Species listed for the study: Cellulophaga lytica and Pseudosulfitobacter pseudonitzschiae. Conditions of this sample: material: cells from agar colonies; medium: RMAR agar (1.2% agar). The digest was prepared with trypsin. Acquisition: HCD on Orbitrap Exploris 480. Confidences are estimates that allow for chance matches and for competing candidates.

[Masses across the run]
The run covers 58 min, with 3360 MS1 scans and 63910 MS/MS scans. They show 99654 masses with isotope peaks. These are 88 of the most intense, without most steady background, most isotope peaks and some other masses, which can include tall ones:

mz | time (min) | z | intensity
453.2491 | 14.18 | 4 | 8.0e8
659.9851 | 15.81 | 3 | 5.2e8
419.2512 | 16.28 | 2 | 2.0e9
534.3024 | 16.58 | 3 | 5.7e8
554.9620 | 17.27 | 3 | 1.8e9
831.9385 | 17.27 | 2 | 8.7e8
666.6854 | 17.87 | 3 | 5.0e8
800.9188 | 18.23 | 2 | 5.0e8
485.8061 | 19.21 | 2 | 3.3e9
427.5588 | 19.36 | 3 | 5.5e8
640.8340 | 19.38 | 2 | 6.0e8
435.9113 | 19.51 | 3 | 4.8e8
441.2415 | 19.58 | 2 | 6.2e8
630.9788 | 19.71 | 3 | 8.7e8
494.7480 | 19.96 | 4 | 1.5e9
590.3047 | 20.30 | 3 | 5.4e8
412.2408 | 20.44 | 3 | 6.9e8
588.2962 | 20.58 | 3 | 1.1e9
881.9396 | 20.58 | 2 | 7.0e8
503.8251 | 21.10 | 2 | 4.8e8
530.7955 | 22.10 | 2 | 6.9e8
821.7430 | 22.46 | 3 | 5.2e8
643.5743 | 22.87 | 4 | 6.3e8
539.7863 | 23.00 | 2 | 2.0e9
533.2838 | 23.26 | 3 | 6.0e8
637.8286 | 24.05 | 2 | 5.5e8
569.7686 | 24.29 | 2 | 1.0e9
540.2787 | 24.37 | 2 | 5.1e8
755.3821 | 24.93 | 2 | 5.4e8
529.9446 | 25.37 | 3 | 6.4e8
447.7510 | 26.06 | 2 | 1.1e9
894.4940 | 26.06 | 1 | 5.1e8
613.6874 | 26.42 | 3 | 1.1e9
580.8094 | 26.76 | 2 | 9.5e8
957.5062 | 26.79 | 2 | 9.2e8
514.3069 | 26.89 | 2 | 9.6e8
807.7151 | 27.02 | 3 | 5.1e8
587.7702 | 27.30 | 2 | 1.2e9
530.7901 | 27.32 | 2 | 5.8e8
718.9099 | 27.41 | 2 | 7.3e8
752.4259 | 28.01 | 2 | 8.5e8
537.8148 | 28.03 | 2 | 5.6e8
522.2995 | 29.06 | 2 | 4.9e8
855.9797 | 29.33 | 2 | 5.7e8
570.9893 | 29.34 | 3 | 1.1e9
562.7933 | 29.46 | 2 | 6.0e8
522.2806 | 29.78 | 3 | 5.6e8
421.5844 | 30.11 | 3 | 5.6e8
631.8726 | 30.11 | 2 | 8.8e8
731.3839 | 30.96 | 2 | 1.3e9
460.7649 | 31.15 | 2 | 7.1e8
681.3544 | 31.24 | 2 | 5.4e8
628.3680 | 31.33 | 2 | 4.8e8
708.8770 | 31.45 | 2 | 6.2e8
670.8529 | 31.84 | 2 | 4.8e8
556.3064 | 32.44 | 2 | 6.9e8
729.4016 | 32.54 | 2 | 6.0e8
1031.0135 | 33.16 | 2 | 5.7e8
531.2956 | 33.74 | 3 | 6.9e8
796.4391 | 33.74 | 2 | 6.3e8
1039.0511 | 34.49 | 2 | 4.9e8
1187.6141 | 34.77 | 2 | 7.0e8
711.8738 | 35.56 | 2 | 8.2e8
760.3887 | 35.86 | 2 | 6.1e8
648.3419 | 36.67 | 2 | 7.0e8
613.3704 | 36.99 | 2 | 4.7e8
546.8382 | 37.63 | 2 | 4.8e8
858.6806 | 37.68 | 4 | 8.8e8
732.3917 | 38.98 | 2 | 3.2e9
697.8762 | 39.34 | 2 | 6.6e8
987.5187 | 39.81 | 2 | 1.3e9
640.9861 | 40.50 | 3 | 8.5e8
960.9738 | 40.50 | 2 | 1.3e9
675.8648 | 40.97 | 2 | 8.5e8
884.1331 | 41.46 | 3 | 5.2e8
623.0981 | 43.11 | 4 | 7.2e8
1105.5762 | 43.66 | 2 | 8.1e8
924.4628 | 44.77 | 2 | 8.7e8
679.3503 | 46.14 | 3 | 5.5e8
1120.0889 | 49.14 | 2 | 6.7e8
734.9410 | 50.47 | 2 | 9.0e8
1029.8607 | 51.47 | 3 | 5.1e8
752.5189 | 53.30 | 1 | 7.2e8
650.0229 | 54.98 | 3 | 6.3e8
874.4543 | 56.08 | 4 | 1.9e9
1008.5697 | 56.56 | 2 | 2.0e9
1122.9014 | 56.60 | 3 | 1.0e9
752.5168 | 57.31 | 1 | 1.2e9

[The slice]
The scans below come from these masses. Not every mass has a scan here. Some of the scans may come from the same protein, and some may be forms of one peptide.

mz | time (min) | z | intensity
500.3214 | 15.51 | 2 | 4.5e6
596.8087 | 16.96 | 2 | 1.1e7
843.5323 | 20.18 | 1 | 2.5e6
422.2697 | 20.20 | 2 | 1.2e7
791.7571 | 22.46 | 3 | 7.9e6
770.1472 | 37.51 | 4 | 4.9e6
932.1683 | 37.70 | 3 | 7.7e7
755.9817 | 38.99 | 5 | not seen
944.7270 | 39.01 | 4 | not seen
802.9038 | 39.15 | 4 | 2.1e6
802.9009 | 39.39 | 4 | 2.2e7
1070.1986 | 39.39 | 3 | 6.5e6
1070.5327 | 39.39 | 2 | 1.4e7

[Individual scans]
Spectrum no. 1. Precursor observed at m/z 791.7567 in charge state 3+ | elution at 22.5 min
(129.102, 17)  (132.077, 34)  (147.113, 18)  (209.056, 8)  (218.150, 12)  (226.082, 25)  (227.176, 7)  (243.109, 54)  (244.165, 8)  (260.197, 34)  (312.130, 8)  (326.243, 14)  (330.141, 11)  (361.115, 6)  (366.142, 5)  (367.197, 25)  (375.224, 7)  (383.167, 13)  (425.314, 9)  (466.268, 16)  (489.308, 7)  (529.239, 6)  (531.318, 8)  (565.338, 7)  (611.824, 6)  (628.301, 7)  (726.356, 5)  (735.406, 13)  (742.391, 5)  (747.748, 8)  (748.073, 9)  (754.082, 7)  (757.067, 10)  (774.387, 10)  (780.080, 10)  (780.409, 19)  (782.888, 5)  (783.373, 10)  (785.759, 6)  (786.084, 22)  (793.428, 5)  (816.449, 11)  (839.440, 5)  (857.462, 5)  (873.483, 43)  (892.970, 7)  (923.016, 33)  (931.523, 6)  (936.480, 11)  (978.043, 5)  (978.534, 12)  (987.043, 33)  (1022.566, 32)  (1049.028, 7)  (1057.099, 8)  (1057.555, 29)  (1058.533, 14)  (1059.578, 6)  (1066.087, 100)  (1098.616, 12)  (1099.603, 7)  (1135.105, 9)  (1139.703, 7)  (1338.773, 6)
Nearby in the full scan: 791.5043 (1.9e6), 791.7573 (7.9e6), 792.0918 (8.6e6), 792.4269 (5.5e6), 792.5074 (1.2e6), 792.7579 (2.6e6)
Putative IDs:
* NQSAQVYLNRTPGKGEVGVDLK [near certain, 99%]
Protein: Outer membrane insertion C-terminal signal (Celly_1643, F0RAC3)
Fragment assignments:
(129.102, 17)(y1-H2O)  (132.077, 34)(none)  (147.113, 18)(y1)  (209.056, 8)(none)  (218.150, 12)(none)  (226.082, 25)(b2-NH3)  (227.176, 7)(none)  (243.109, 54)(b2)  (244.165, 8)(none)  (260.197, 34)(y2)  (312.130, 8)(b3-H2O)  (326.243, 14)(none)  (330.141, 11)(b3)  (361.115, 6)(none)  (366.142, 5)(none)  (367.197, 25)(none)  (375.224, 7)(y3)  (383.167, 13)(b4-H2O)  (425.314, 9)(none)  (466.268, 16)(none)  (489.308, 7)(none)  (529.239, 6)(b5)  (531.318, 8)(y5)  (565.338, 7)(none)  (611.824, 6)(none)  (628.301, 7)(b6)  (726.356, 5)(none)  (735.406, 13)(y14^2)  (742.391, 5)(y7-NH3)  (747.748, 8)(none)  (748.073, 9)(none)  (754.082, 7)(none)  (757.067, 10)(none)  (774.387, 10)(none)  (780.080, 10)(none)  (780.409, 19)(none)  (782.888, 5)(none)  (783.373, 10)(none)  (785.759, 6)(p-H2O^3)  (786.084, 22)(p-NH3^3)  (793.428, 5)(none)  (816.449, 11)(y8)  (839.440, 5)(none)  (857.462, 5)(none)  (873.483, 43)(y16^2)  (892.970, 7)(none)  (923.016, 33)(y17^2)  (931.523, 6)(none)  (936.480, 11)(none)  (978.043, 5)(y18-H2O^2)  (978.534, 12)(y18-NH3^2)  (987.043, 33)(y18^2)  (1022.566, 32)(y19^2)  (1049.028, 7)(b20-NH3^2)  (1057.099, 8)(none)  (1057.555, 29)(none)  (1058.533, 14)(none)  (1059.578, 6)(none)  (1066.087, 100)(y20^2)  (1098.616, 12)(y11)  (1099.603, 7)(none)  (1135.105, 9)(none)  (1139.703, 7)(none)  (1338.773, 6)(none)

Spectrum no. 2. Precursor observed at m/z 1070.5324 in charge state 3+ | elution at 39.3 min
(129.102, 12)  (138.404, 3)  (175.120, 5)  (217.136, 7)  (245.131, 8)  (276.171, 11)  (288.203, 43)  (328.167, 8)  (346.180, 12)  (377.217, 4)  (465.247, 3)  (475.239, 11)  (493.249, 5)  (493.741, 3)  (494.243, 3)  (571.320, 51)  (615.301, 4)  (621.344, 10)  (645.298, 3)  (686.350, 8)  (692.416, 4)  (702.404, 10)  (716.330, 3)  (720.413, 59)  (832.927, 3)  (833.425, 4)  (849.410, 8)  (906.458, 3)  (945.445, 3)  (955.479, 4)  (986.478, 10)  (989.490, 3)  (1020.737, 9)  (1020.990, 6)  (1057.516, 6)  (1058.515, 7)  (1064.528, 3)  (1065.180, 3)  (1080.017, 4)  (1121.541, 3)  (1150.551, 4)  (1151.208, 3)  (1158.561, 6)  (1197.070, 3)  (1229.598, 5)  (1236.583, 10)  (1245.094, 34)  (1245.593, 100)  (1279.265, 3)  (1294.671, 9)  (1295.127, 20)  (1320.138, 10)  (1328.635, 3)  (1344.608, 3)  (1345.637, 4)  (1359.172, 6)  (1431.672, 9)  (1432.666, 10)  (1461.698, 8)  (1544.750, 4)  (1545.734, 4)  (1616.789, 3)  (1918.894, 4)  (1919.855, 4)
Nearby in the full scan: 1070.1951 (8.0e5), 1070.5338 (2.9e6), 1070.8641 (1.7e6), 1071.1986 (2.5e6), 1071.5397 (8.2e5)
Putative IDs:
* MLTFKVPSFN(+0.98)AQTQAISDATAHYDPADLR [toss-up, 45%]
* MLTFKVPSFNAQ(+0.98)TQAISDATAHYDPADLR [long shot, 20%]
* MLTFKVPSFNAQTQ(+0.98)AISDATAHYDPADLR [long shot, 15%]
* another sequence or form [long shot, 20%]
These differ only in where the modification sits.
Protein: Outer membrane insertion C-terminal signal (Celly_1643, F0RAC3), if the peptide is right
Fragment assignments (best match):
(129.102, 12)(none)  (138.404, 3)(none)  (175.120, 5)(y1)  (217.136, 7)(a2)  (245.131, 8)(b2)  (276.171, 11)(internal-FK)  (288.203, 43)(y2)  (328.167, 8)(b3-H2O)  (346.180, 12)(b3)  (377.217, 4)(none)  (465.247, 3)(none)  (475.239, 11)(b4-H2O)  (493.249, 5)(b4)  (493.741, 3)(y8^2)  (494.243, 3)(y8^2 M+1)  (571.320, 51)(y5)  (615.301, 4)(y11^2)  (621.344, 10)(b5)  (645.298, 3)(none)  (686.350, 8)(y6)  (692.416, 4)(a6)  (702.404, 10)(b6-H2O)  (716.330, 3)(y13^2)  (720.413, 59)(b6)  (832.927, 3)(none)  (833.425, 4)(b15^2)  (849.410, 8)(y7)  (906.458, 3)(none)  (945.445, 3)(none)  (955.479, 4)(y26^3)  (986.478, 10)(y8)  (989.490, 3)(none)  (1020.737, 9)(none)  (1020.990, 6)(none)  (1057.516, 6)(y9)  (1058.515, 7)(y9 M+1)  (1064.528, 3)(p-H2O^3)  (1065.180, 3)(none)  (1080.017, 4)(y20^2)  (1121.541, 3)(none)  (1150.551, 4)(none)  (1151.208, 3)(none)  (1158.561, 6)(y10)  (1197.070, 3)(y22^2)  (1229.598, 5)(y11)  (1236.583, 10)(y23-H2O^2)  (1245.094, 34)(none)  (1245.593, 100)(y23^2)  (1279.265, 3)(none)  (1294.671, 9)(none)  (1295.127, 20)(y24^2)  (1320.138, 10)(b24^2)  (1328.635, 3)(none)  (1344.608, 3)(y12)  (1345.637, 4)(none)  (1359.172, 6)(y25^2)  (1431.672, 9)(y13)  (1432.666, 10)(y13 M+1)  (1461.698, 8)(b27^2)  (1544.750, 4)(y14)  (1545.734, 4)(none)  (1616.789, 3)(none)  (1918.894, 4)(none)  (1919.855, 4)(none)

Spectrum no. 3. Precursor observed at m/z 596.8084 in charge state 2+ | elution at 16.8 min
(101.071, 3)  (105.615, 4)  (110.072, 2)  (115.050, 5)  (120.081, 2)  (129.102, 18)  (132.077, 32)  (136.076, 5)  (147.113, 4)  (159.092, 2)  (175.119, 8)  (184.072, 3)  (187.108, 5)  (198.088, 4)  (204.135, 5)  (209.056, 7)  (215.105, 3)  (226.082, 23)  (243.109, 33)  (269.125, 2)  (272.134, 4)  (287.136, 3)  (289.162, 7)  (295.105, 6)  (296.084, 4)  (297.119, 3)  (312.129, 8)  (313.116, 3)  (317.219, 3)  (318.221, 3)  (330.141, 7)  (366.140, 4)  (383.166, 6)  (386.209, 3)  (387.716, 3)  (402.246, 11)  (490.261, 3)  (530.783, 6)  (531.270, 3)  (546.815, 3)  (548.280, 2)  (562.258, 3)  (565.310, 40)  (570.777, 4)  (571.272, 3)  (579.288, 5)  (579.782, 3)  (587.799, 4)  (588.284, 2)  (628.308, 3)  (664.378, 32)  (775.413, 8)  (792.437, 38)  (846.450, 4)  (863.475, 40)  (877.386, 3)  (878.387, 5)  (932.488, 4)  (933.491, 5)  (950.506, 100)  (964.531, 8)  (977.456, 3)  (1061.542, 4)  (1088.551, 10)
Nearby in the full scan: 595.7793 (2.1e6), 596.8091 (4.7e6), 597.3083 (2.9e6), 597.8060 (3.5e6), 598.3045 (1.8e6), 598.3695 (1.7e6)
Against scan 1, this peptide measures about 1180.65 Da lighter. The peaks in common include scan 1's b2, b3 and b6.
Putative IDs:
* NQSAQVYLNR [near certain, 99%]
Protein: Outer membrane insertion C-terminal signal (Celly_1643, F0RAC3)
Fragment assignments:
(101.071, 3)(immonium Q)  (105.615, 4)(none)  (110.072, 2)(none)  (115.050, 5)(none)  (120.081, 2)(none)  (129.102, 18)(none)  (132.077, 32)(none)  (136.076, 5)(immonium Y)  (147.113, 4)(none)  (159.092, 2)(none)  (175.119, 8)(y1)  (184.072, 3)(none)  (187.108, 5)(none)  (198.088, 4)(none)  (204.135, 5)(none)  (209.056, 7)(none)  (215.105, 3)(none)  (226.082, 23)(b2-NH3)  (243.109, 33)(b2)  (269.125, 2)(internal-QSA-H2O)  (272.134, 4)(y2-NH3)  (287.136, 3)(internal-QSA)  (289.162, 7)(y2)  (295.105, 6)(none)  (296.084, 4)(none)  (297.119, 3)(none)  (312.129, 8)(b3-H2O)  (313.116, 3)(b3-NH3)  (317.219, 3)(none)  (318.221, 3)(none)  (330.141, 7)(b3)  (366.140, 4)(none)  (383.166, 6)(b4-H2O)  (386.209, 3)(none)  (387.716, 3)(none)  (402.246, 11)(y3)  (490.261, 3)(none)  (530.783, 6)(y9-H2O^2)  (531.270, 3)(y9-NH3^2)  (546.815, 3)(none)  (548.280, 2)(y4-NH3)  (562.258, 3)(none)  (565.310, 40)(y4)  (570.777, 4)(none)  (571.272, 3)(none)  (579.288, 5)(none)  (579.782, 3)(none)  (587.799, 4)(p-H2O^2)  (588.284, 2)(none)  (628.308, 3)(b6)  (664.378, 32)(y5)  (775.413, 8)(y6-NH3)  (792.437, 38)(y6)  (846.450, 4)(y7-NH3)  (863.475, 40)(y7)  (877.386, 3)(none)  (878.387, 5)(none)  (932.488, 4)(y8-H2O)  (933.491, 5)(none)  (950.506, 100)(y8)  (964.531, 8)(none)  (977.456, 3)(none)  (1061.542, 4)(y9-NH3)  (1088.551, 10)(none)

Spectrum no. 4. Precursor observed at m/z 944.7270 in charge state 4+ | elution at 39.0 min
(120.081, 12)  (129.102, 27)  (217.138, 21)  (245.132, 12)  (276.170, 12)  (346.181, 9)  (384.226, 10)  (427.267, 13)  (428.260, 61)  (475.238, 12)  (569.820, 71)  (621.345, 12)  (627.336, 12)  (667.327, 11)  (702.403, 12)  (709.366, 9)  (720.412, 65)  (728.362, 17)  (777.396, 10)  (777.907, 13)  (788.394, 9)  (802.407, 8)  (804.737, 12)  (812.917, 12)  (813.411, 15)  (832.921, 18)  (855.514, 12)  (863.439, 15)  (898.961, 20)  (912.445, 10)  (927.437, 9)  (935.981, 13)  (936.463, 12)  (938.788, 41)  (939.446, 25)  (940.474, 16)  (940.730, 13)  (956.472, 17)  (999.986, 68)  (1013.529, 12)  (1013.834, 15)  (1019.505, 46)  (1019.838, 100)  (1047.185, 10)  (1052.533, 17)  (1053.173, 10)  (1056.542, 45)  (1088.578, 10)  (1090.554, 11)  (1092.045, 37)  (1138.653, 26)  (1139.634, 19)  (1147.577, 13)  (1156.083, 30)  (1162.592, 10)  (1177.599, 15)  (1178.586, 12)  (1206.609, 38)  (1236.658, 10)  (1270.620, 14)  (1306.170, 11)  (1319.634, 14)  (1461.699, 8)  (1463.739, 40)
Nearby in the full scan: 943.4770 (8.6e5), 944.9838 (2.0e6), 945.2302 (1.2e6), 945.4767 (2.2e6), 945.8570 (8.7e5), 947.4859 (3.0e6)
Putative IDs:
* MLTFKVPSFNAQTQAISDATAHYDPADLRGLGPSR [near certain, 99%]
Protein: Outer membrane insertion C-terminal signal (Celly_1643, F0RAC3)
Fragment assignments:
(120.081, 12)(immonium F)  (129.102, 27)(none)  (217.138, 21)(a2)  (245.132, 12)(b2)  (276.170, 12)(internal-FK)  (346.181, 9)(b3)  (384.226, 10)(none)  (427.267, 13)(none)  (428.260, 61)(y8^2)  (475.238, 12)(b4-H2O)  (569.820, 71)(y11^2)  (621.345, 12)(b5)  (627.336, 12)(y12^2)  (667.327, 11)(none)  (702.403, 12)(b6-H2O)  (709.366, 9)(none)  (720.412, 65)(b6)  (728.362, 17)(y21^3)  (777.396, 10)(y14^2)  (777.907, 13)(none)  (788.394, 9)(b14-H2O^2)  (802.407, 8)(none)  (804.737, 12)(y23^3)  (812.917, 12)(y15^2)  (813.411, 15)(none)  (832.921, 18)(b15^2)  (855.514, 12)(y8)  (863.439, 15)(y16^2)  (898.961, 20)(y17^2)  (912.445, 10)(b25^3)  (927.437, 9)(none)  (935.981, 13)(none)  (936.463, 12)(none)  (938.788, 41)(none)  (939.446, 25)(none)  (940.474, 16)(p-NH3^4)  (940.730, 13)(p-NH3^4 M+1)  (956.472, 17)(y18^2)  (999.986, 68)(y19^2)  (1013.529, 12)(none)  (1013.834, 15)(none)  (1019.505, 46)(y29^3)  (1019.838, 100)(y29^3 M+1)  (1047.185, 10)(none)  (1052.533, 17)(y30^3)  (1053.173, 10)(none)  (1056.542, 45)(y20^2)  (1088.578, 10)(none)  (1090.554, 11)(none)  (1092.045, 37)(y21^2)  (1138.653, 26)(y11)  (1139.634, 19)(none)  (1147.577, 13)(none)  (1156.083, 30)(y22^2)  (1162.592, 10)(none)  (1177.599, 15)(none)  (1178.586, 12)(none)  (1206.609, 38)(y23^2)  (1236.658, 10)(b11)  (1270.620, 14)(y24^2)  (1306.170, 11)(y25^2)  (1319.634, 14)(b24^2)  (1461.699, 8)(none)  (1463.739, 40)(none)

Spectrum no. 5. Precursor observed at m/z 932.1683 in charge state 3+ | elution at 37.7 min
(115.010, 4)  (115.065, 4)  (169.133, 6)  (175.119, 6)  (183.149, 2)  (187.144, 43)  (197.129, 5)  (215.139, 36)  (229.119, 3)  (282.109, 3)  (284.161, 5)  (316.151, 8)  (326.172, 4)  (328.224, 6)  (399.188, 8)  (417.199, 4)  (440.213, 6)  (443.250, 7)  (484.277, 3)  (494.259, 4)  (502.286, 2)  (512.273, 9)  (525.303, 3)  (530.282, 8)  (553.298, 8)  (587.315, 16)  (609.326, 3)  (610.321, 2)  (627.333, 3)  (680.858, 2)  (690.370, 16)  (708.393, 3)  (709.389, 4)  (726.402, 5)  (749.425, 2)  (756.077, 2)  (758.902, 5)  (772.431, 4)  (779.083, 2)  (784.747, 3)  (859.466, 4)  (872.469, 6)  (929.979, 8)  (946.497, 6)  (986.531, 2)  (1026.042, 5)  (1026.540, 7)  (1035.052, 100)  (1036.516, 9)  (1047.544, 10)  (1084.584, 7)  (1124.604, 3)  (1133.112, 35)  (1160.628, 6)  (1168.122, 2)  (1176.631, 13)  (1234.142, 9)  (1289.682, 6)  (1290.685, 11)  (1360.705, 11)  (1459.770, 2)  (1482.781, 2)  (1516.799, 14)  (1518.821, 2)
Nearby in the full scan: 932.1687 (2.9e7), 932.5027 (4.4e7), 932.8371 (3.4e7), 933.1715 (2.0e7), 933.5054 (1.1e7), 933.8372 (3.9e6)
Putative IDs:
* TILDSPVPIDNIGVAELTSSGKPTVDR [near certain, 99%]
Protein: Outer membrane insertion C-terminal signal (Celly_1643, F0RAC3)
Fragment assignments:
(115.010, 4)(none)  (115.065, 4)(none)  (169.133, 6)(none)  (175.119, 6)(y1)  (183.149, 2)(none)  (187.144, 43)(a2)  (197.129, 5)(b2-H2O)  (215.139, 36)(b2)  (229.119, 3)(internal-LD)  (282.109, 3)(none)  (284.161, 5)(internal-SPV)  (316.151, 8)(internal-LDS)  (326.172, 4)(internal-PID)  (328.224, 6)(b3)  (399.188, 8)(internal-DSPV)  (417.199, 4)(none)  (440.213, 6)(internal-PIDN)  (443.250, 7)(b4)  (484.277, 3)(none)  (494.259, 4)(none)  (502.286, 2)(a5)  (512.273, 9)(b5-H2O)  (525.303, 3)(none)  (530.282, 8)(b5)  (553.298, 8)(internal-PIDNI)  (587.315, 16)(y5)  (609.326, 3)(b6-H2O)  (610.321, 2)(internal-PIDNIG)  (627.333, 3)(b6)  (680.858, 2)(y13^2)  (690.370, 16)(none)  (708.393, 3)(b7-H2O)  (709.389, 4)(none)  (726.402, 5)(b7)  (749.425, 2)(none)  (756.077, 2)(none)  (758.902, 5)(y15^2)  (772.431, 4)(y7)  (779.083, 2)(none)  (784.747, 3)(none)  (859.466, 4)(y8)  (872.469, 6)(y17^2)  (929.979, 8)(y18^2)  (946.497, 6)(y9)  (986.531, 2)(y19^2)  (1026.042, 5)(y20-H2O^2)  (1026.540, 7)(y20-NH3^2)  (1035.052, 100)(y20^2)  (1036.516, 9)(none)  (1047.544, 10)(y10)  (1084.584, 7)(y21^2)  (1124.604, 3)(y22-NH3^2)  (1133.112, 35)(y22^2)  (1160.628, 6)(y11)  (1168.122, 2)(y23-NH3^2)  (1176.631, 13)(y23^2)  (1234.142, 9)(y24^2)  (1289.682, 6)(y12)  (1290.685, 11)(y25^2)  (1360.705, 11)(y13)  (1459.770, 2)(y14)  (1482.781, 2)(none)  (1516.799, 14)(y15)  (1518.821, 2)(none)

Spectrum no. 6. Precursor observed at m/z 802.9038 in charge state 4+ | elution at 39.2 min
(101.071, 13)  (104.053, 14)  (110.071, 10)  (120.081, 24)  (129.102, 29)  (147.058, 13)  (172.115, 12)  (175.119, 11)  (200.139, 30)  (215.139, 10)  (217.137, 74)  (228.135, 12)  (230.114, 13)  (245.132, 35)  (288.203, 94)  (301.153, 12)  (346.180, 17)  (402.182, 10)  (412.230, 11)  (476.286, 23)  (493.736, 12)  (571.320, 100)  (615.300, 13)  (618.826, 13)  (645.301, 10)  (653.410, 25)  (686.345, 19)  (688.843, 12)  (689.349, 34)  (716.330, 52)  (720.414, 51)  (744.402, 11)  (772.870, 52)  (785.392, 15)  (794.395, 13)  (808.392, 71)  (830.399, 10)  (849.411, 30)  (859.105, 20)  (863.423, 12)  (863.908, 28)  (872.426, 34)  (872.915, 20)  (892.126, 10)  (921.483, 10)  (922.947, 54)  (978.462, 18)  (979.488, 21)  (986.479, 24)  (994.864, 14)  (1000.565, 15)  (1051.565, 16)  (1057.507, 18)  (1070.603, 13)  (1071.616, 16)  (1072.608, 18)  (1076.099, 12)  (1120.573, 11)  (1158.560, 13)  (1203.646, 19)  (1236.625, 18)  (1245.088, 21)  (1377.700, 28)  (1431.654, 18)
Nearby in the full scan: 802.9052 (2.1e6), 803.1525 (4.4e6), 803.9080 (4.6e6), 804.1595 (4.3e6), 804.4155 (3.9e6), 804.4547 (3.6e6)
Relative to scan 4, the neutral mass is about 567.29 Da lighter. The peaks in common include scan 4's b2, b3 and b6. Shifted by that mass, divided by the ion's charge: scan 4's y14^2 to 493.74 (y8^2 here), y17^2 to 615.30 (y11^2 here), y19^2 to 716.33 (y13^2 here), y21^2 to 808.39 (y15^2 here), y22^2 to 872.43 (y16^2 here).
Putative IDs:
* MLTFKVPSFNAQTQAISDATAHYDPADLR [near certain, 99%]
Protein: Outer membrane insertion C-terminal signal (Celly_1643, F0RAC3)
Fragment assignments:
(101.071, 13)(immonium Q)  (104.053, 14)(immonium M)  (110.071, 10)(immonium H)  (120.081, 24)(immonium F)  (129.102, 29)(none)  (147.058, 13)(none)  (172.115, 12)(none)  (175.119, 11)(y1)  (200.139, 30)(none)  (215.139, 10)(internal-LT)  (217.137, 74)(a2)  (228.135, 12)(none)  (230.114, 13)(internal-QT)  (245.132, 35)(b2)  (288.203, 94)(y2)  (301.153, 12)(internal-AQT)  (346.180, 17)(b3)  (402.182, 10)(none)  (412.230, 11)(none)  (476.286, 23)(internal-TFKV)  (493.736, 12)(y8^2)  (571.320, 100)(y5)  (615.300, 13)(y11^2)  (618.826, 13)(b11^2)  (645.301, 10)(internal-PSFNAQ)  (653.410, 25)(none)  (686.345, 19)(y6)  (688.843, 12)(none)  (689.349, 34)(none)  (716.330, 52)(y13^2)  (720.414, 51)(b6)  (744.402, 11)(none)  (772.870, 52)(y14^2)  (785.392, 15)(none)  (794.395, 13)(none)  (808.392, 71)(y15^2)  (830.399, 10)(y23^3)  (849.411, 30)(y7)  (859.105, 20)(none)  (863.423, 12)(y24^3)  (863.908, 28)(y16-NH3^2)  (872.426, 34)(y16^2)  (872.915, 20)(none)  (892.126, 10)(none)  (921.483, 10)(none)  (922.947, 54)(y17^2)  (978.462, 18)(y18-NH3^2)  (979.488, 21)(none)  (986.479, 24)(y8)  (994.864, 14)(none)  (1000.565, 15)(none)  (1051.565, 16)(b9)  (1057.507, 18)(y9)  (1070.603, 13)(none)  (1071.616, 16)(none)  (1072.608, 18)(none)  (1076.099, 12)(none)  (1120.573, 11)(none)  (1158.560, 13)(y10)  (1203.646, 19)(none)  (1236.625, 18)(none)  (1245.088, 21)(y23^2)  (1377.700, 28)(none)  (1431.654, 18)(y13)

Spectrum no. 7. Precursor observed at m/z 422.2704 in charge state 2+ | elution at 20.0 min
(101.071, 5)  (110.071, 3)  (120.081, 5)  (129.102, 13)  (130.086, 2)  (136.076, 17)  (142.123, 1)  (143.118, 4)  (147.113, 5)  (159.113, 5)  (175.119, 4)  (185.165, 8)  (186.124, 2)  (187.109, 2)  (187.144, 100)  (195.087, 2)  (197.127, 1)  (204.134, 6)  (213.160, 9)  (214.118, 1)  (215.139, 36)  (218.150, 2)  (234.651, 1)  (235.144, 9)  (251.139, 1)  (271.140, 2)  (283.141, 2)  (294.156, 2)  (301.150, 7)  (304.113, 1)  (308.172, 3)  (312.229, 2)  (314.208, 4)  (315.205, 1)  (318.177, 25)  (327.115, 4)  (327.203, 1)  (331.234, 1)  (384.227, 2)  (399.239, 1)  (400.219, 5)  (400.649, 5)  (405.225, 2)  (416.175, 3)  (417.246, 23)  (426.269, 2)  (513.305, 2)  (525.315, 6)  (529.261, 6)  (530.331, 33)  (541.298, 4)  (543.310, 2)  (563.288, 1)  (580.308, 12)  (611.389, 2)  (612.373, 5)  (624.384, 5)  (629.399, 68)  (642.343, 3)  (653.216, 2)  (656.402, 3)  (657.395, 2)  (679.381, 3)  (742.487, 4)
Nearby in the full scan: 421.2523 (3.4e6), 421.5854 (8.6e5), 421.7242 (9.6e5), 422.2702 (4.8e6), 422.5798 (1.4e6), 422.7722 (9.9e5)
Putative IDs:
* TLVLVNGK [near certain, 99%]
Protein: Outer membrane insertion C-terminal signal (Celly_1643, F0RAC3)
Fragment assignments:
(101.071, 5)(none)  (110.071, 3)(none)  (120.081, 5)(none)  (129.102, 13)(y1-H2O)  (130.086, 2)(y1-NH3)  (136.076, 17)(none)  (142.123, 1)(none)  (143.118, 4)(none)  (147.113, 5)(y1)  (159.113, 5)(none)  (175.119, 4)(none)  (185.165, 8)(internal-LV-CO)  (186.124, 2)(y2-H2O)  (187.109, 2)(y2-NH3)  (187.144, 100)(a2)  (195.087, 2)(none)  (197.127, 1)(b2-H2O)  (204.134, 6)(y2)  (213.160, 9)(internal-LV)  (214.118, 1)(internal-VN)  (215.139, 36)(b2)  (218.150, 2)(none)  (234.651, 1)(none)  (235.144, 9)(none)  (251.139, 1)(none)  (271.140, 2)(internal-VNG)  (283.141, 2)(none)  (294.156, 2)(none)  (301.150, 7)(y3-NH3)  (304.113, 1)(none)  (308.172, 3)(none)  (312.229, 2)(internal-VLV)  (314.208, 4)(b3)  (315.205, 1)(y6^2)  (318.177, 25)(y3)  (327.115, 4)(none)  (327.203, 1)(internal-LVN)  (331.234, 1)(none)  (384.227, 2)(internal-LVNG)  (399.239, 1)(none)  (400.219, 5)(y4-NH3)  (400.649, 5)(none)  (405.225, 2)(none)  (416.175, 3)(none)  (417.246, 23)(y4)  (426.269, 2)(internal-VLVN)  (513.305, 2)(y5-NH3)  (525.315, 6)(none)  (529.261, 6)(none)  (530.331, 33)(y5)  (541.298, 4)(none)  (543.310, 2)(none)  (563.288, 1)(none)  (580.308, 12)(none)  (611.389, 2)(none)  (612.373, 5)(y6-NH3)  (624.384, 5)(none)  (629.399, 68)(y6)  (642.343, 3)(none)  (653.216, 2)(none)  (656.402, 3)(none)  (657.395, 2)(none)  (679.381, 3)(none)  (742.487, 4)(y7)

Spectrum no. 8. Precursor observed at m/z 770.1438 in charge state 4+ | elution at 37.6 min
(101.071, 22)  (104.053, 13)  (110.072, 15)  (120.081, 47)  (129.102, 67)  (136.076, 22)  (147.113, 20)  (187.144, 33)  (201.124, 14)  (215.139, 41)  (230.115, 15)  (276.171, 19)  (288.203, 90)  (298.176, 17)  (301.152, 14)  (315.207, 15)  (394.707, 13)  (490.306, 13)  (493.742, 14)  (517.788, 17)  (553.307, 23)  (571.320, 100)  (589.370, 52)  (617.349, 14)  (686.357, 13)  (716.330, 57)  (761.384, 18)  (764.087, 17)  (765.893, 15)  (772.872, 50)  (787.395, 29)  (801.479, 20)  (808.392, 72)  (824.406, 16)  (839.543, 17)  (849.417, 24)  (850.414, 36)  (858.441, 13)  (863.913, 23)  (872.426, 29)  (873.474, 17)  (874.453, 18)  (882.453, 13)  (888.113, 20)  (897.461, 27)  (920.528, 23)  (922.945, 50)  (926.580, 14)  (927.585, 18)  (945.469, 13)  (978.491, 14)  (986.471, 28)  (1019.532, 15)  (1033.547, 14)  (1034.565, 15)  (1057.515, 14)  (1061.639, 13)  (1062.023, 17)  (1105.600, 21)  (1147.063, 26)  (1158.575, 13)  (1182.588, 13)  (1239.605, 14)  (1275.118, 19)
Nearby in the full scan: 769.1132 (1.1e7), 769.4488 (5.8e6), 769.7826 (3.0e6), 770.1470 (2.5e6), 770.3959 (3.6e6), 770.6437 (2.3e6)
Relative to scan 6, the neutral mass is about 131.04 Da lighter. The peaks in common include that scan's y8^2, y9, y10, y13^2, y14^2, y15^2, y16^2 and y17^2. Shifted by that mass, divided by the ion's charge: that scan's b3 to 215.14 (b2 here), b6 to 589.37 (b5 here), b9 to 920.53 (b8 here), b11^2 to 553.31 (b10^2 here).
Putative IDs:
* LTFKVPSFNAQTQAISDATAHYDPADLR [near certain, 99%]
Protein: Outer membrane insertion C-terminal signal (Celly_1643, F0RAC3)
Fragment assignments:
(101.071, 22)(immonium Q)  (104.053, 13)(none)  (110.072, 15)(immonium H)  (120.081, 47)(immonium F)  (129.102, 67)(none)  (136.076, 22)(immonium Y)  (147.113, 20)(none)  (187.144, 33)(a2)  (201.124, 14)(internal-IS)  (215.139, 41)(b2)  (230.115, 15)(internal-QT)  (276.171, 19)(internal-FK)  (288.203, 90)(y2)  (298.176, 17)(none)  (301.152, 14)(internal-AQT)  (315.207, 15)(none)  (394.707, 13)(none)  (490.306, 13)(b4)  (493.742, 14)(y8^2)  (517.788, 17)(b9^2)  (553.307, 23)(b10^2)  (571.320, 100)(y5)  (589.370, 52)(b5)  (617.349, 14)(none)  (686.357, 13)(y6)  (716.330, 57)(y13^2)  (761.384, 18)(none)  (764.087, 17)(none)  (765.893, 15)(p-NH3^4)  (772.872, 50)(y14^2)  (787.395, 29)(none)  (801.479, 20)(none)  (808.392, 72)(y15^2)  (824.406, 16)(none)  (839.543, 17)(none)  (849.417, 24)(y7)  (850.414, 36)(none)  (858.441, 13)(none)  (863.913, 23)(y16-NH3^2)  (872.426, 29)(y16^2)  (873.474, 17)(none)  (874.453, 18)(none)  (882.453, 13)(none)  (888.113, 20)(none)  (897.461, 27)(none)  (920.528, 23)(b8)  (922.945, 50)(y17^2)  (926.580, 14)(none)  (927.585, 18)(none)  (945.469, 13)(none)  (978.491, 14)(none)  (986.471, 28)(y8)  (1019.532, 15)(none)  (1033.547, 14)(none)  (1034.565, 15)(b9)  (1057.515, 14)(y9)  (1061.639, 13)(none)  (1062.023, 17)(none)  (1105.600, 21)(b10)  (1147.063, 26)(none)  (1158.575, 13)(y10)  (1182.588, 13)(none)  (1239.605, 14)(none)  (1275.118, 19)(none)

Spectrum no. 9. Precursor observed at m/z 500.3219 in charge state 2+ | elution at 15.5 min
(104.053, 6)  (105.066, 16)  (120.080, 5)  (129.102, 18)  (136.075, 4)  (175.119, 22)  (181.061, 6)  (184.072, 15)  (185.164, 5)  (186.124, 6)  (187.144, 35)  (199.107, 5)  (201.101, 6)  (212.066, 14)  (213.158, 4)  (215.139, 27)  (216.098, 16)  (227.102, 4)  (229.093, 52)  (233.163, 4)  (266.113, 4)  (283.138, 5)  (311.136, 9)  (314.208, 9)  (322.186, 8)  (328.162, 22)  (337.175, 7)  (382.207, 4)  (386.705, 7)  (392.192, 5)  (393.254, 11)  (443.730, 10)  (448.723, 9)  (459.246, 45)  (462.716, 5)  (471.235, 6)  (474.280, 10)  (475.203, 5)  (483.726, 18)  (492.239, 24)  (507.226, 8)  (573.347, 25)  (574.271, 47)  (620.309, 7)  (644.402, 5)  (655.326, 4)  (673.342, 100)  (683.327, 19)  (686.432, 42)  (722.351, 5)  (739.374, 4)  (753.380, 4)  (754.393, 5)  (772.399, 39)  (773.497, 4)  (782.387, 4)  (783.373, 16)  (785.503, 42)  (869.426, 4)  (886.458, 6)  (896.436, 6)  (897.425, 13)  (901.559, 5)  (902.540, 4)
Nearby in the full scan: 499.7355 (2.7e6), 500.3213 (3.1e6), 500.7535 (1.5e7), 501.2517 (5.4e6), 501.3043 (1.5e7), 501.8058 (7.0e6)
Compared with scan 7, this peptide measures about 156.10 Da heavier. Recurring here: that scan's b2 and b3. Shifted by that mass, divided by the ion's charge: that scan's y3 to 474.28 (y4 here), y4 to 573.35 (y5 here), y5 to 686.43 (y6 here), y6 to 785.50 (y7 here), y6^2 to 393.25 (y7^2 here).
Putative IDs:
* TLVLVNGKR [near certain, 99%]
Protein: Outer membrane insertion C-terminal signal (Celly_1643, F0RAC3)
Fragment assignments:
(104.053, 6)(none)  (105.066, 16)(none)  (120.080, 5)(none)  (129.102, 18)(none)  (136.075, 4)(none)  (175.119, 22)(y1)  (181.061, 6)(none)  (184.072, 15)(none)  (185.164, 5)(none)  (186.124, 6)(none)  (187.144, 35)(a2)  (199.107, 5)(none)  (201.101, 6)(none)  (212.066, 14)(none)  (213.158, 4)(none)  (215.139, 27)(b2)  (216.098, 16)(none)  (227.102, 4)(none)  (229.093, 52)(none)  (233.163, 4)(none)  (266.113, 4)(none)  (283.138, 5)(none)  (311.136, 9)(none)  (314.208, 9)(b3)  (322.186, 8)(none)  (328.162, 22)(none)  (337.175, 7)(none)  (382.207, 4)(none)  (386.705, 7)(none)  (392.192, 5)(none)  (393.254, 11)(y7^2)  (443.730, 10)(none)  (448.723, 9)(none)  (459.246, 45)(none)  (462.716, 5)(none)  (471.235, 6)(none)  (474.280, 10)(y4)  (475.203, 5)(none)  (483.726, 18)(none)  (492.239, 24)(none)  (507.226, 8)(none)  (573.347, 25)(y5)  (574.271, 47)(none)  (620.309, 7)(none)  (644.402, 5)(none)  (655.326, 4)(none)  (673.342, 100)(none)  (683.327, 19)(none)  (686.432, 42)(y6)  (722.351, 5)(none)  (739.374, 4)(none)  (753.380, 4)(none)  (754.393, 5)(none)  (772.399, 39)(none)  (773.497, 4)(none)  (782.387, 4)(none)  (783.373, 16)(none)  (785.503, 42)(y7)  (869.426, 4)(none)  (886.458, 6)(none)  (896.436, 6)(none)  (897.425, 13)(none)  (901.559, 5)(none)  (902.540, 4)(none)
Likely also present: NNVVDHFR (2+), giving 229.09 is b2, 322.19 is y2, 328.16 is b3, 459.25 is y3, 574.27 is y4, 673.34 is y5, 886.46 is y7

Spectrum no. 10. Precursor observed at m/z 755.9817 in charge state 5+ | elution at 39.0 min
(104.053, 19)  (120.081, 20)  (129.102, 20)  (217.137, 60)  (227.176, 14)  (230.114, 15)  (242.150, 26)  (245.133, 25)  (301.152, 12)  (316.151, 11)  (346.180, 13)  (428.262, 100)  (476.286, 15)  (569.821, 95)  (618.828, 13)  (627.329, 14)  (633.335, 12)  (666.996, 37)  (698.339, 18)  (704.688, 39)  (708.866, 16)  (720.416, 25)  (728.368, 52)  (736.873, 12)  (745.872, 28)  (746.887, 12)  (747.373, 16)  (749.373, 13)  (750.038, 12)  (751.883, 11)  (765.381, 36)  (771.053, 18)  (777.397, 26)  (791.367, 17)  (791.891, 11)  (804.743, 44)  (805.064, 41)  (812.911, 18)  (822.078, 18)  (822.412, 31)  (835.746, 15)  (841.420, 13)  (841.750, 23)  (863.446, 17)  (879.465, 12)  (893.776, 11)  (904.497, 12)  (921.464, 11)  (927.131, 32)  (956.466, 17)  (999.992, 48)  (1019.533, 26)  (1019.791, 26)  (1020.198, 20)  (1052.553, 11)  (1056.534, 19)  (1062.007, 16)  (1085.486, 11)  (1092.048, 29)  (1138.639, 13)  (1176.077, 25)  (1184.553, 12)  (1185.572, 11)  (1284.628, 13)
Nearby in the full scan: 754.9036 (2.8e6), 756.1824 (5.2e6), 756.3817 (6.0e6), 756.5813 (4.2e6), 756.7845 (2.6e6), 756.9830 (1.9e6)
The same neutral mass as scan 4, in a different charge state and at about the same time. Shared peaks include scan 4's y15^2, y16^2, y18^2, y19^2, y20^2, y21^2, y21^3 and y23^3.
Putative IDs:
* MLTFKVPSFNAQTQAISDATAHYDPADLRGLGPSR [near certain, 99%]
Protein: Outer membrane insertion C-terminal signal (Celly_1643, F0RAC3)
Fragment assignments:
(104.053, 19)(immonium M)  (120.081, 20)(immonium F)  (129.102, 20)(none)  (217.137, 60)(a2)  (227.176, 14)(none)  (230.114, 15)(internal-QT)  (242.150, 26)(none)  (245.133, 25)(b2)  (301.152, 12)(internal-AQT)  (316.151, 11)(internal-ISD)  (346.180, 13)(b3)  (428.262, 100)(y8^2)  (476.286, 15)(internal-TFKV)  (569.821, 95)(y11^2)  (618.828, 13)(b11^2)  (627.329, 14)(y12^2)  (633.335, 12)(none)  (666.996, 37)(y19^3)  (698.339, 18)(none)  (704.688, 39)(y20^3)  (708.866, 16)(y13^2)  (720.416, 25)(b6)  (728.368, 52)(y21^3)  (736.873, 12)(none)  (745.872, 28)(none)  (746.887, 12)(none)  (747.373, 16)(none)  (749.373, 13)(none)  (750.038, 12)(none)  (751.883, 11)(none)  (765.381, 36)(none)  (771.053, 18)(y22^3)  (777.397, 26)(y14^2)  (791.367, 17)(none)  (791.891, 11)(none)  (804.743, 44)(y23^3)  (805.064, 41)(none)  (812.911, 18)(y15^2)  (822.078, 18)(none)  (822.412, 31)(none)  (835.746, 15)(none)  (841.420, 13)(none)  (841.750, 23)(b23^3)  (863.446, 17)(y16^2)  (879.465, 12)(none)  (893.776, 11)(none)  (904.497, 12)(b8)  (921.464, 11)(none)  (927.131, 32)(none)  (956.466, 17)(y18^2)  (999.992, 48)(y19^2)  (1019.533, 26)(none)  (1019.791, 26)(none)  (1020.198, 20)(none)  (1052.553, 11)(none)  (1056.534, 19)(y20^2)  (1062.007, 16)(none)  (1085.486, 11)(none)  (1092.048, 29)(y21^2)  (1138.639, 13)(y11)  (1176.077, 25)(none)  (1184.553, 12)(none)  (1185.572, 11)(none)  (1284.628, 13)(none)

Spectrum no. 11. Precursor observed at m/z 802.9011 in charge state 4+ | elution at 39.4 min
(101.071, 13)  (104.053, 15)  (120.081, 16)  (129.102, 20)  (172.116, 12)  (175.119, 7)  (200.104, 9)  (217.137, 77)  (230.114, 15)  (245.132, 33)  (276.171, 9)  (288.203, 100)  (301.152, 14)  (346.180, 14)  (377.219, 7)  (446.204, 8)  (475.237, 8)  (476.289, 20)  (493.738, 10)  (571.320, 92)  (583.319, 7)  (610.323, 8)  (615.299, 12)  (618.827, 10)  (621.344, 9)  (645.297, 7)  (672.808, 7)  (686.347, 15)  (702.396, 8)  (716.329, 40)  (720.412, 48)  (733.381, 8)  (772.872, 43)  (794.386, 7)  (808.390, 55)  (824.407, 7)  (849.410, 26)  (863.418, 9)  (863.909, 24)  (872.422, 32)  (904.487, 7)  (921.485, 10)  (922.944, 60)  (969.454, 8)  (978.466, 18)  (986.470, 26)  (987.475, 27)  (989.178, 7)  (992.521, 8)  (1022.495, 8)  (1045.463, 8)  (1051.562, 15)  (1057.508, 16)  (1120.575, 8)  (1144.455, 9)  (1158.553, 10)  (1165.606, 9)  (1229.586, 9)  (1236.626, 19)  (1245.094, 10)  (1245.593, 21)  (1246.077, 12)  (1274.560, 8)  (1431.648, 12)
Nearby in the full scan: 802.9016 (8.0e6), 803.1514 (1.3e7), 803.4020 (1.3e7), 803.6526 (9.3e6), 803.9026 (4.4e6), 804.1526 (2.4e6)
Same precursor as scan 6 and at about the same time. The peaks in common include that scan's y13, y13^2, y14^2, y15^2, y16^2, y17^2, y23^2 and y24^3.
Putative IDs:
* MLTFKVPSFNAQTQAISDATAHYDPADLR [near certain, 99%]
Protein: Outer membrane insertion C-terminal signal (Celly_1643, F0RAC3)
Fragment assignments:
(101.071, 13)(immonium Q)  (104.053, 15)(immonium M)  (120.081, 16)(immonium F)  (129.102, 20)(none)  (172.116, 12)(none)  (175.119, 7)(y1)  (200.104, 9)(internal-AQ)  (217.137, 77)(a2)  (230.114, 15)(internal-QT)  (245.132, 33)(b2)  (276.171, 9)(internal-FK)  (288.203, 100)(y2)  (301.152, 14)(internal-AQT)  (346.180, 14)(b3)  (377.219, 7)(internal-TFK)  (446.204, 8)(internal-PSFN)  (475.237, 8)(b4-H2O)  (476.289, 20)(internal-TFKV)  (493.738, 10)(y8^2)  (571.320, 92)(y5)  (583.319, 7)(none)  (610.323, 8)(none)  (615.299, 12)(y11^2)  (618.827, 10)(b11^2)  (621.344, 9)(b5)  (645.297, 7)(internal-PSFNAQ)  (672.808, 7)(y12^2)  (686.347, 15)(y6)  (702.396, 8)(b6-H2O)  (716.329, 40)(y13^2)  (720.412, 48)(b6)  (733.381, 8)(b13^2)  (772.872, 43)(y14^2)  (794.386, 7)(none)  (808.390, 55)(y15^2)  (824.407, 7)(b15-NH3^2)  (849.410, 26)(y7)  (863.418, 9)(y24^3)  (863.909, 24)(y16-NH3^2)  (872.422, 32)(y16^2)  (904.487, 7)(none)  (921.485, 10)(none)  (922.944, 60)(y17^2)  (969.454, 8)(none)  (978.466, 18)(y18-NH3^2)  (986.470, 26)(y8)  (987.475, 27)(y8 M+1)  (989.178, 7)(none)  (992.521, 8)(none)  (1022.495, 8)(y19^2)  (1045.463, 8)(none)  (1051.562, 15)(b9)  (1057.508, 16)(y9)  (1120.575, 8)(none)  (1144.455, 9)(none)  (1158.553, 10)(y10)  (1165.606, 9)(b10)  (1229.586, 9)(y11)  (1236.626, 19)(none)  (1245.094, 10)(y23^2)  (1245.593, 21)(y23^2 M+1)  (1246.077, 12)(none)  (1274.560, 8)(none)  (1431.648, 12)(y13)

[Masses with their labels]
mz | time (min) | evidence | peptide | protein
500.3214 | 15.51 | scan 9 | TLVLVNGKR | Outer membrane insertion C-terminal signal (F0RAC3)
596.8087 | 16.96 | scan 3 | NQSAQVYLNR | Outer membrane insertion C-terminal signal (F0RAC3)
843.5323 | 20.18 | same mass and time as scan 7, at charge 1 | TLVLVNGK | Outer membrane insertion C-terminal signal (F0RAC3)
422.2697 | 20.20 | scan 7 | TLVLVNGK | Outer membrane insertion C-terminal signal (F0RAC3)
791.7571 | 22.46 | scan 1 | NQSAQVYLNRTPGKGEVGVDLK | Outer membrane insertion C-terminal signal (F0RAC3)
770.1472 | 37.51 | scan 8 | LTFKVPSFNAQTQAISDATAHYDPADLR | Outer membrane insertion C-terminal signal (F0RAC3)
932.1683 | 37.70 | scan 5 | TILDSPVPIDNIGVAELTSSGKPTVDR | Outer membrane insertion C-terminal signal (F0RAC3)
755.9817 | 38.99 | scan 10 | MLTFKVPSFNAQTQAISDATAHYDPADLRGLGPSR | Outer membrane insertion C-terminal signal (F0RAC3)
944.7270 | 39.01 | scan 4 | MLTFKVPSFNAQTQAISDATAHYDPADLRGLGPSR | Outer membrane insertion C-terminal signal (F0RAC3)
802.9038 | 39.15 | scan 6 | MLTFKVPSFNAQTQAISDATAHYDPADLR | Outer membrane insertion C-terminal signal (F0RAC3)
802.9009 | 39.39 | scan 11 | MLTFKVPSFNAQTQAISDATAHYDPADLR | Outer membrane insertion C-terminal signal (F0RAC3)
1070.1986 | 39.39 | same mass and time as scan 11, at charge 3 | MLTFKVPSFNAQTQAISDATAHYDPADLR | Outer membrane insertion C-terminal signal (F0RAC3)
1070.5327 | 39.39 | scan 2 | MLTFKVPSFN(+0.98)AQTQAISDATAHYDPADLR (only a guess) | Outer membrane insertion C-terminal signal (F0RAC3), if the peptide is right

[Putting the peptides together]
- Scans 1, 3, 4, 5, 6, 7, 8, 9, 10 and 11: 8 peptides of Outer membrane insertion C-terminal signal (Celly_1643, F0RAC3). These scans cover residues 116-186 and 188-209 of its 877 residues. Scan 2 may belong here too.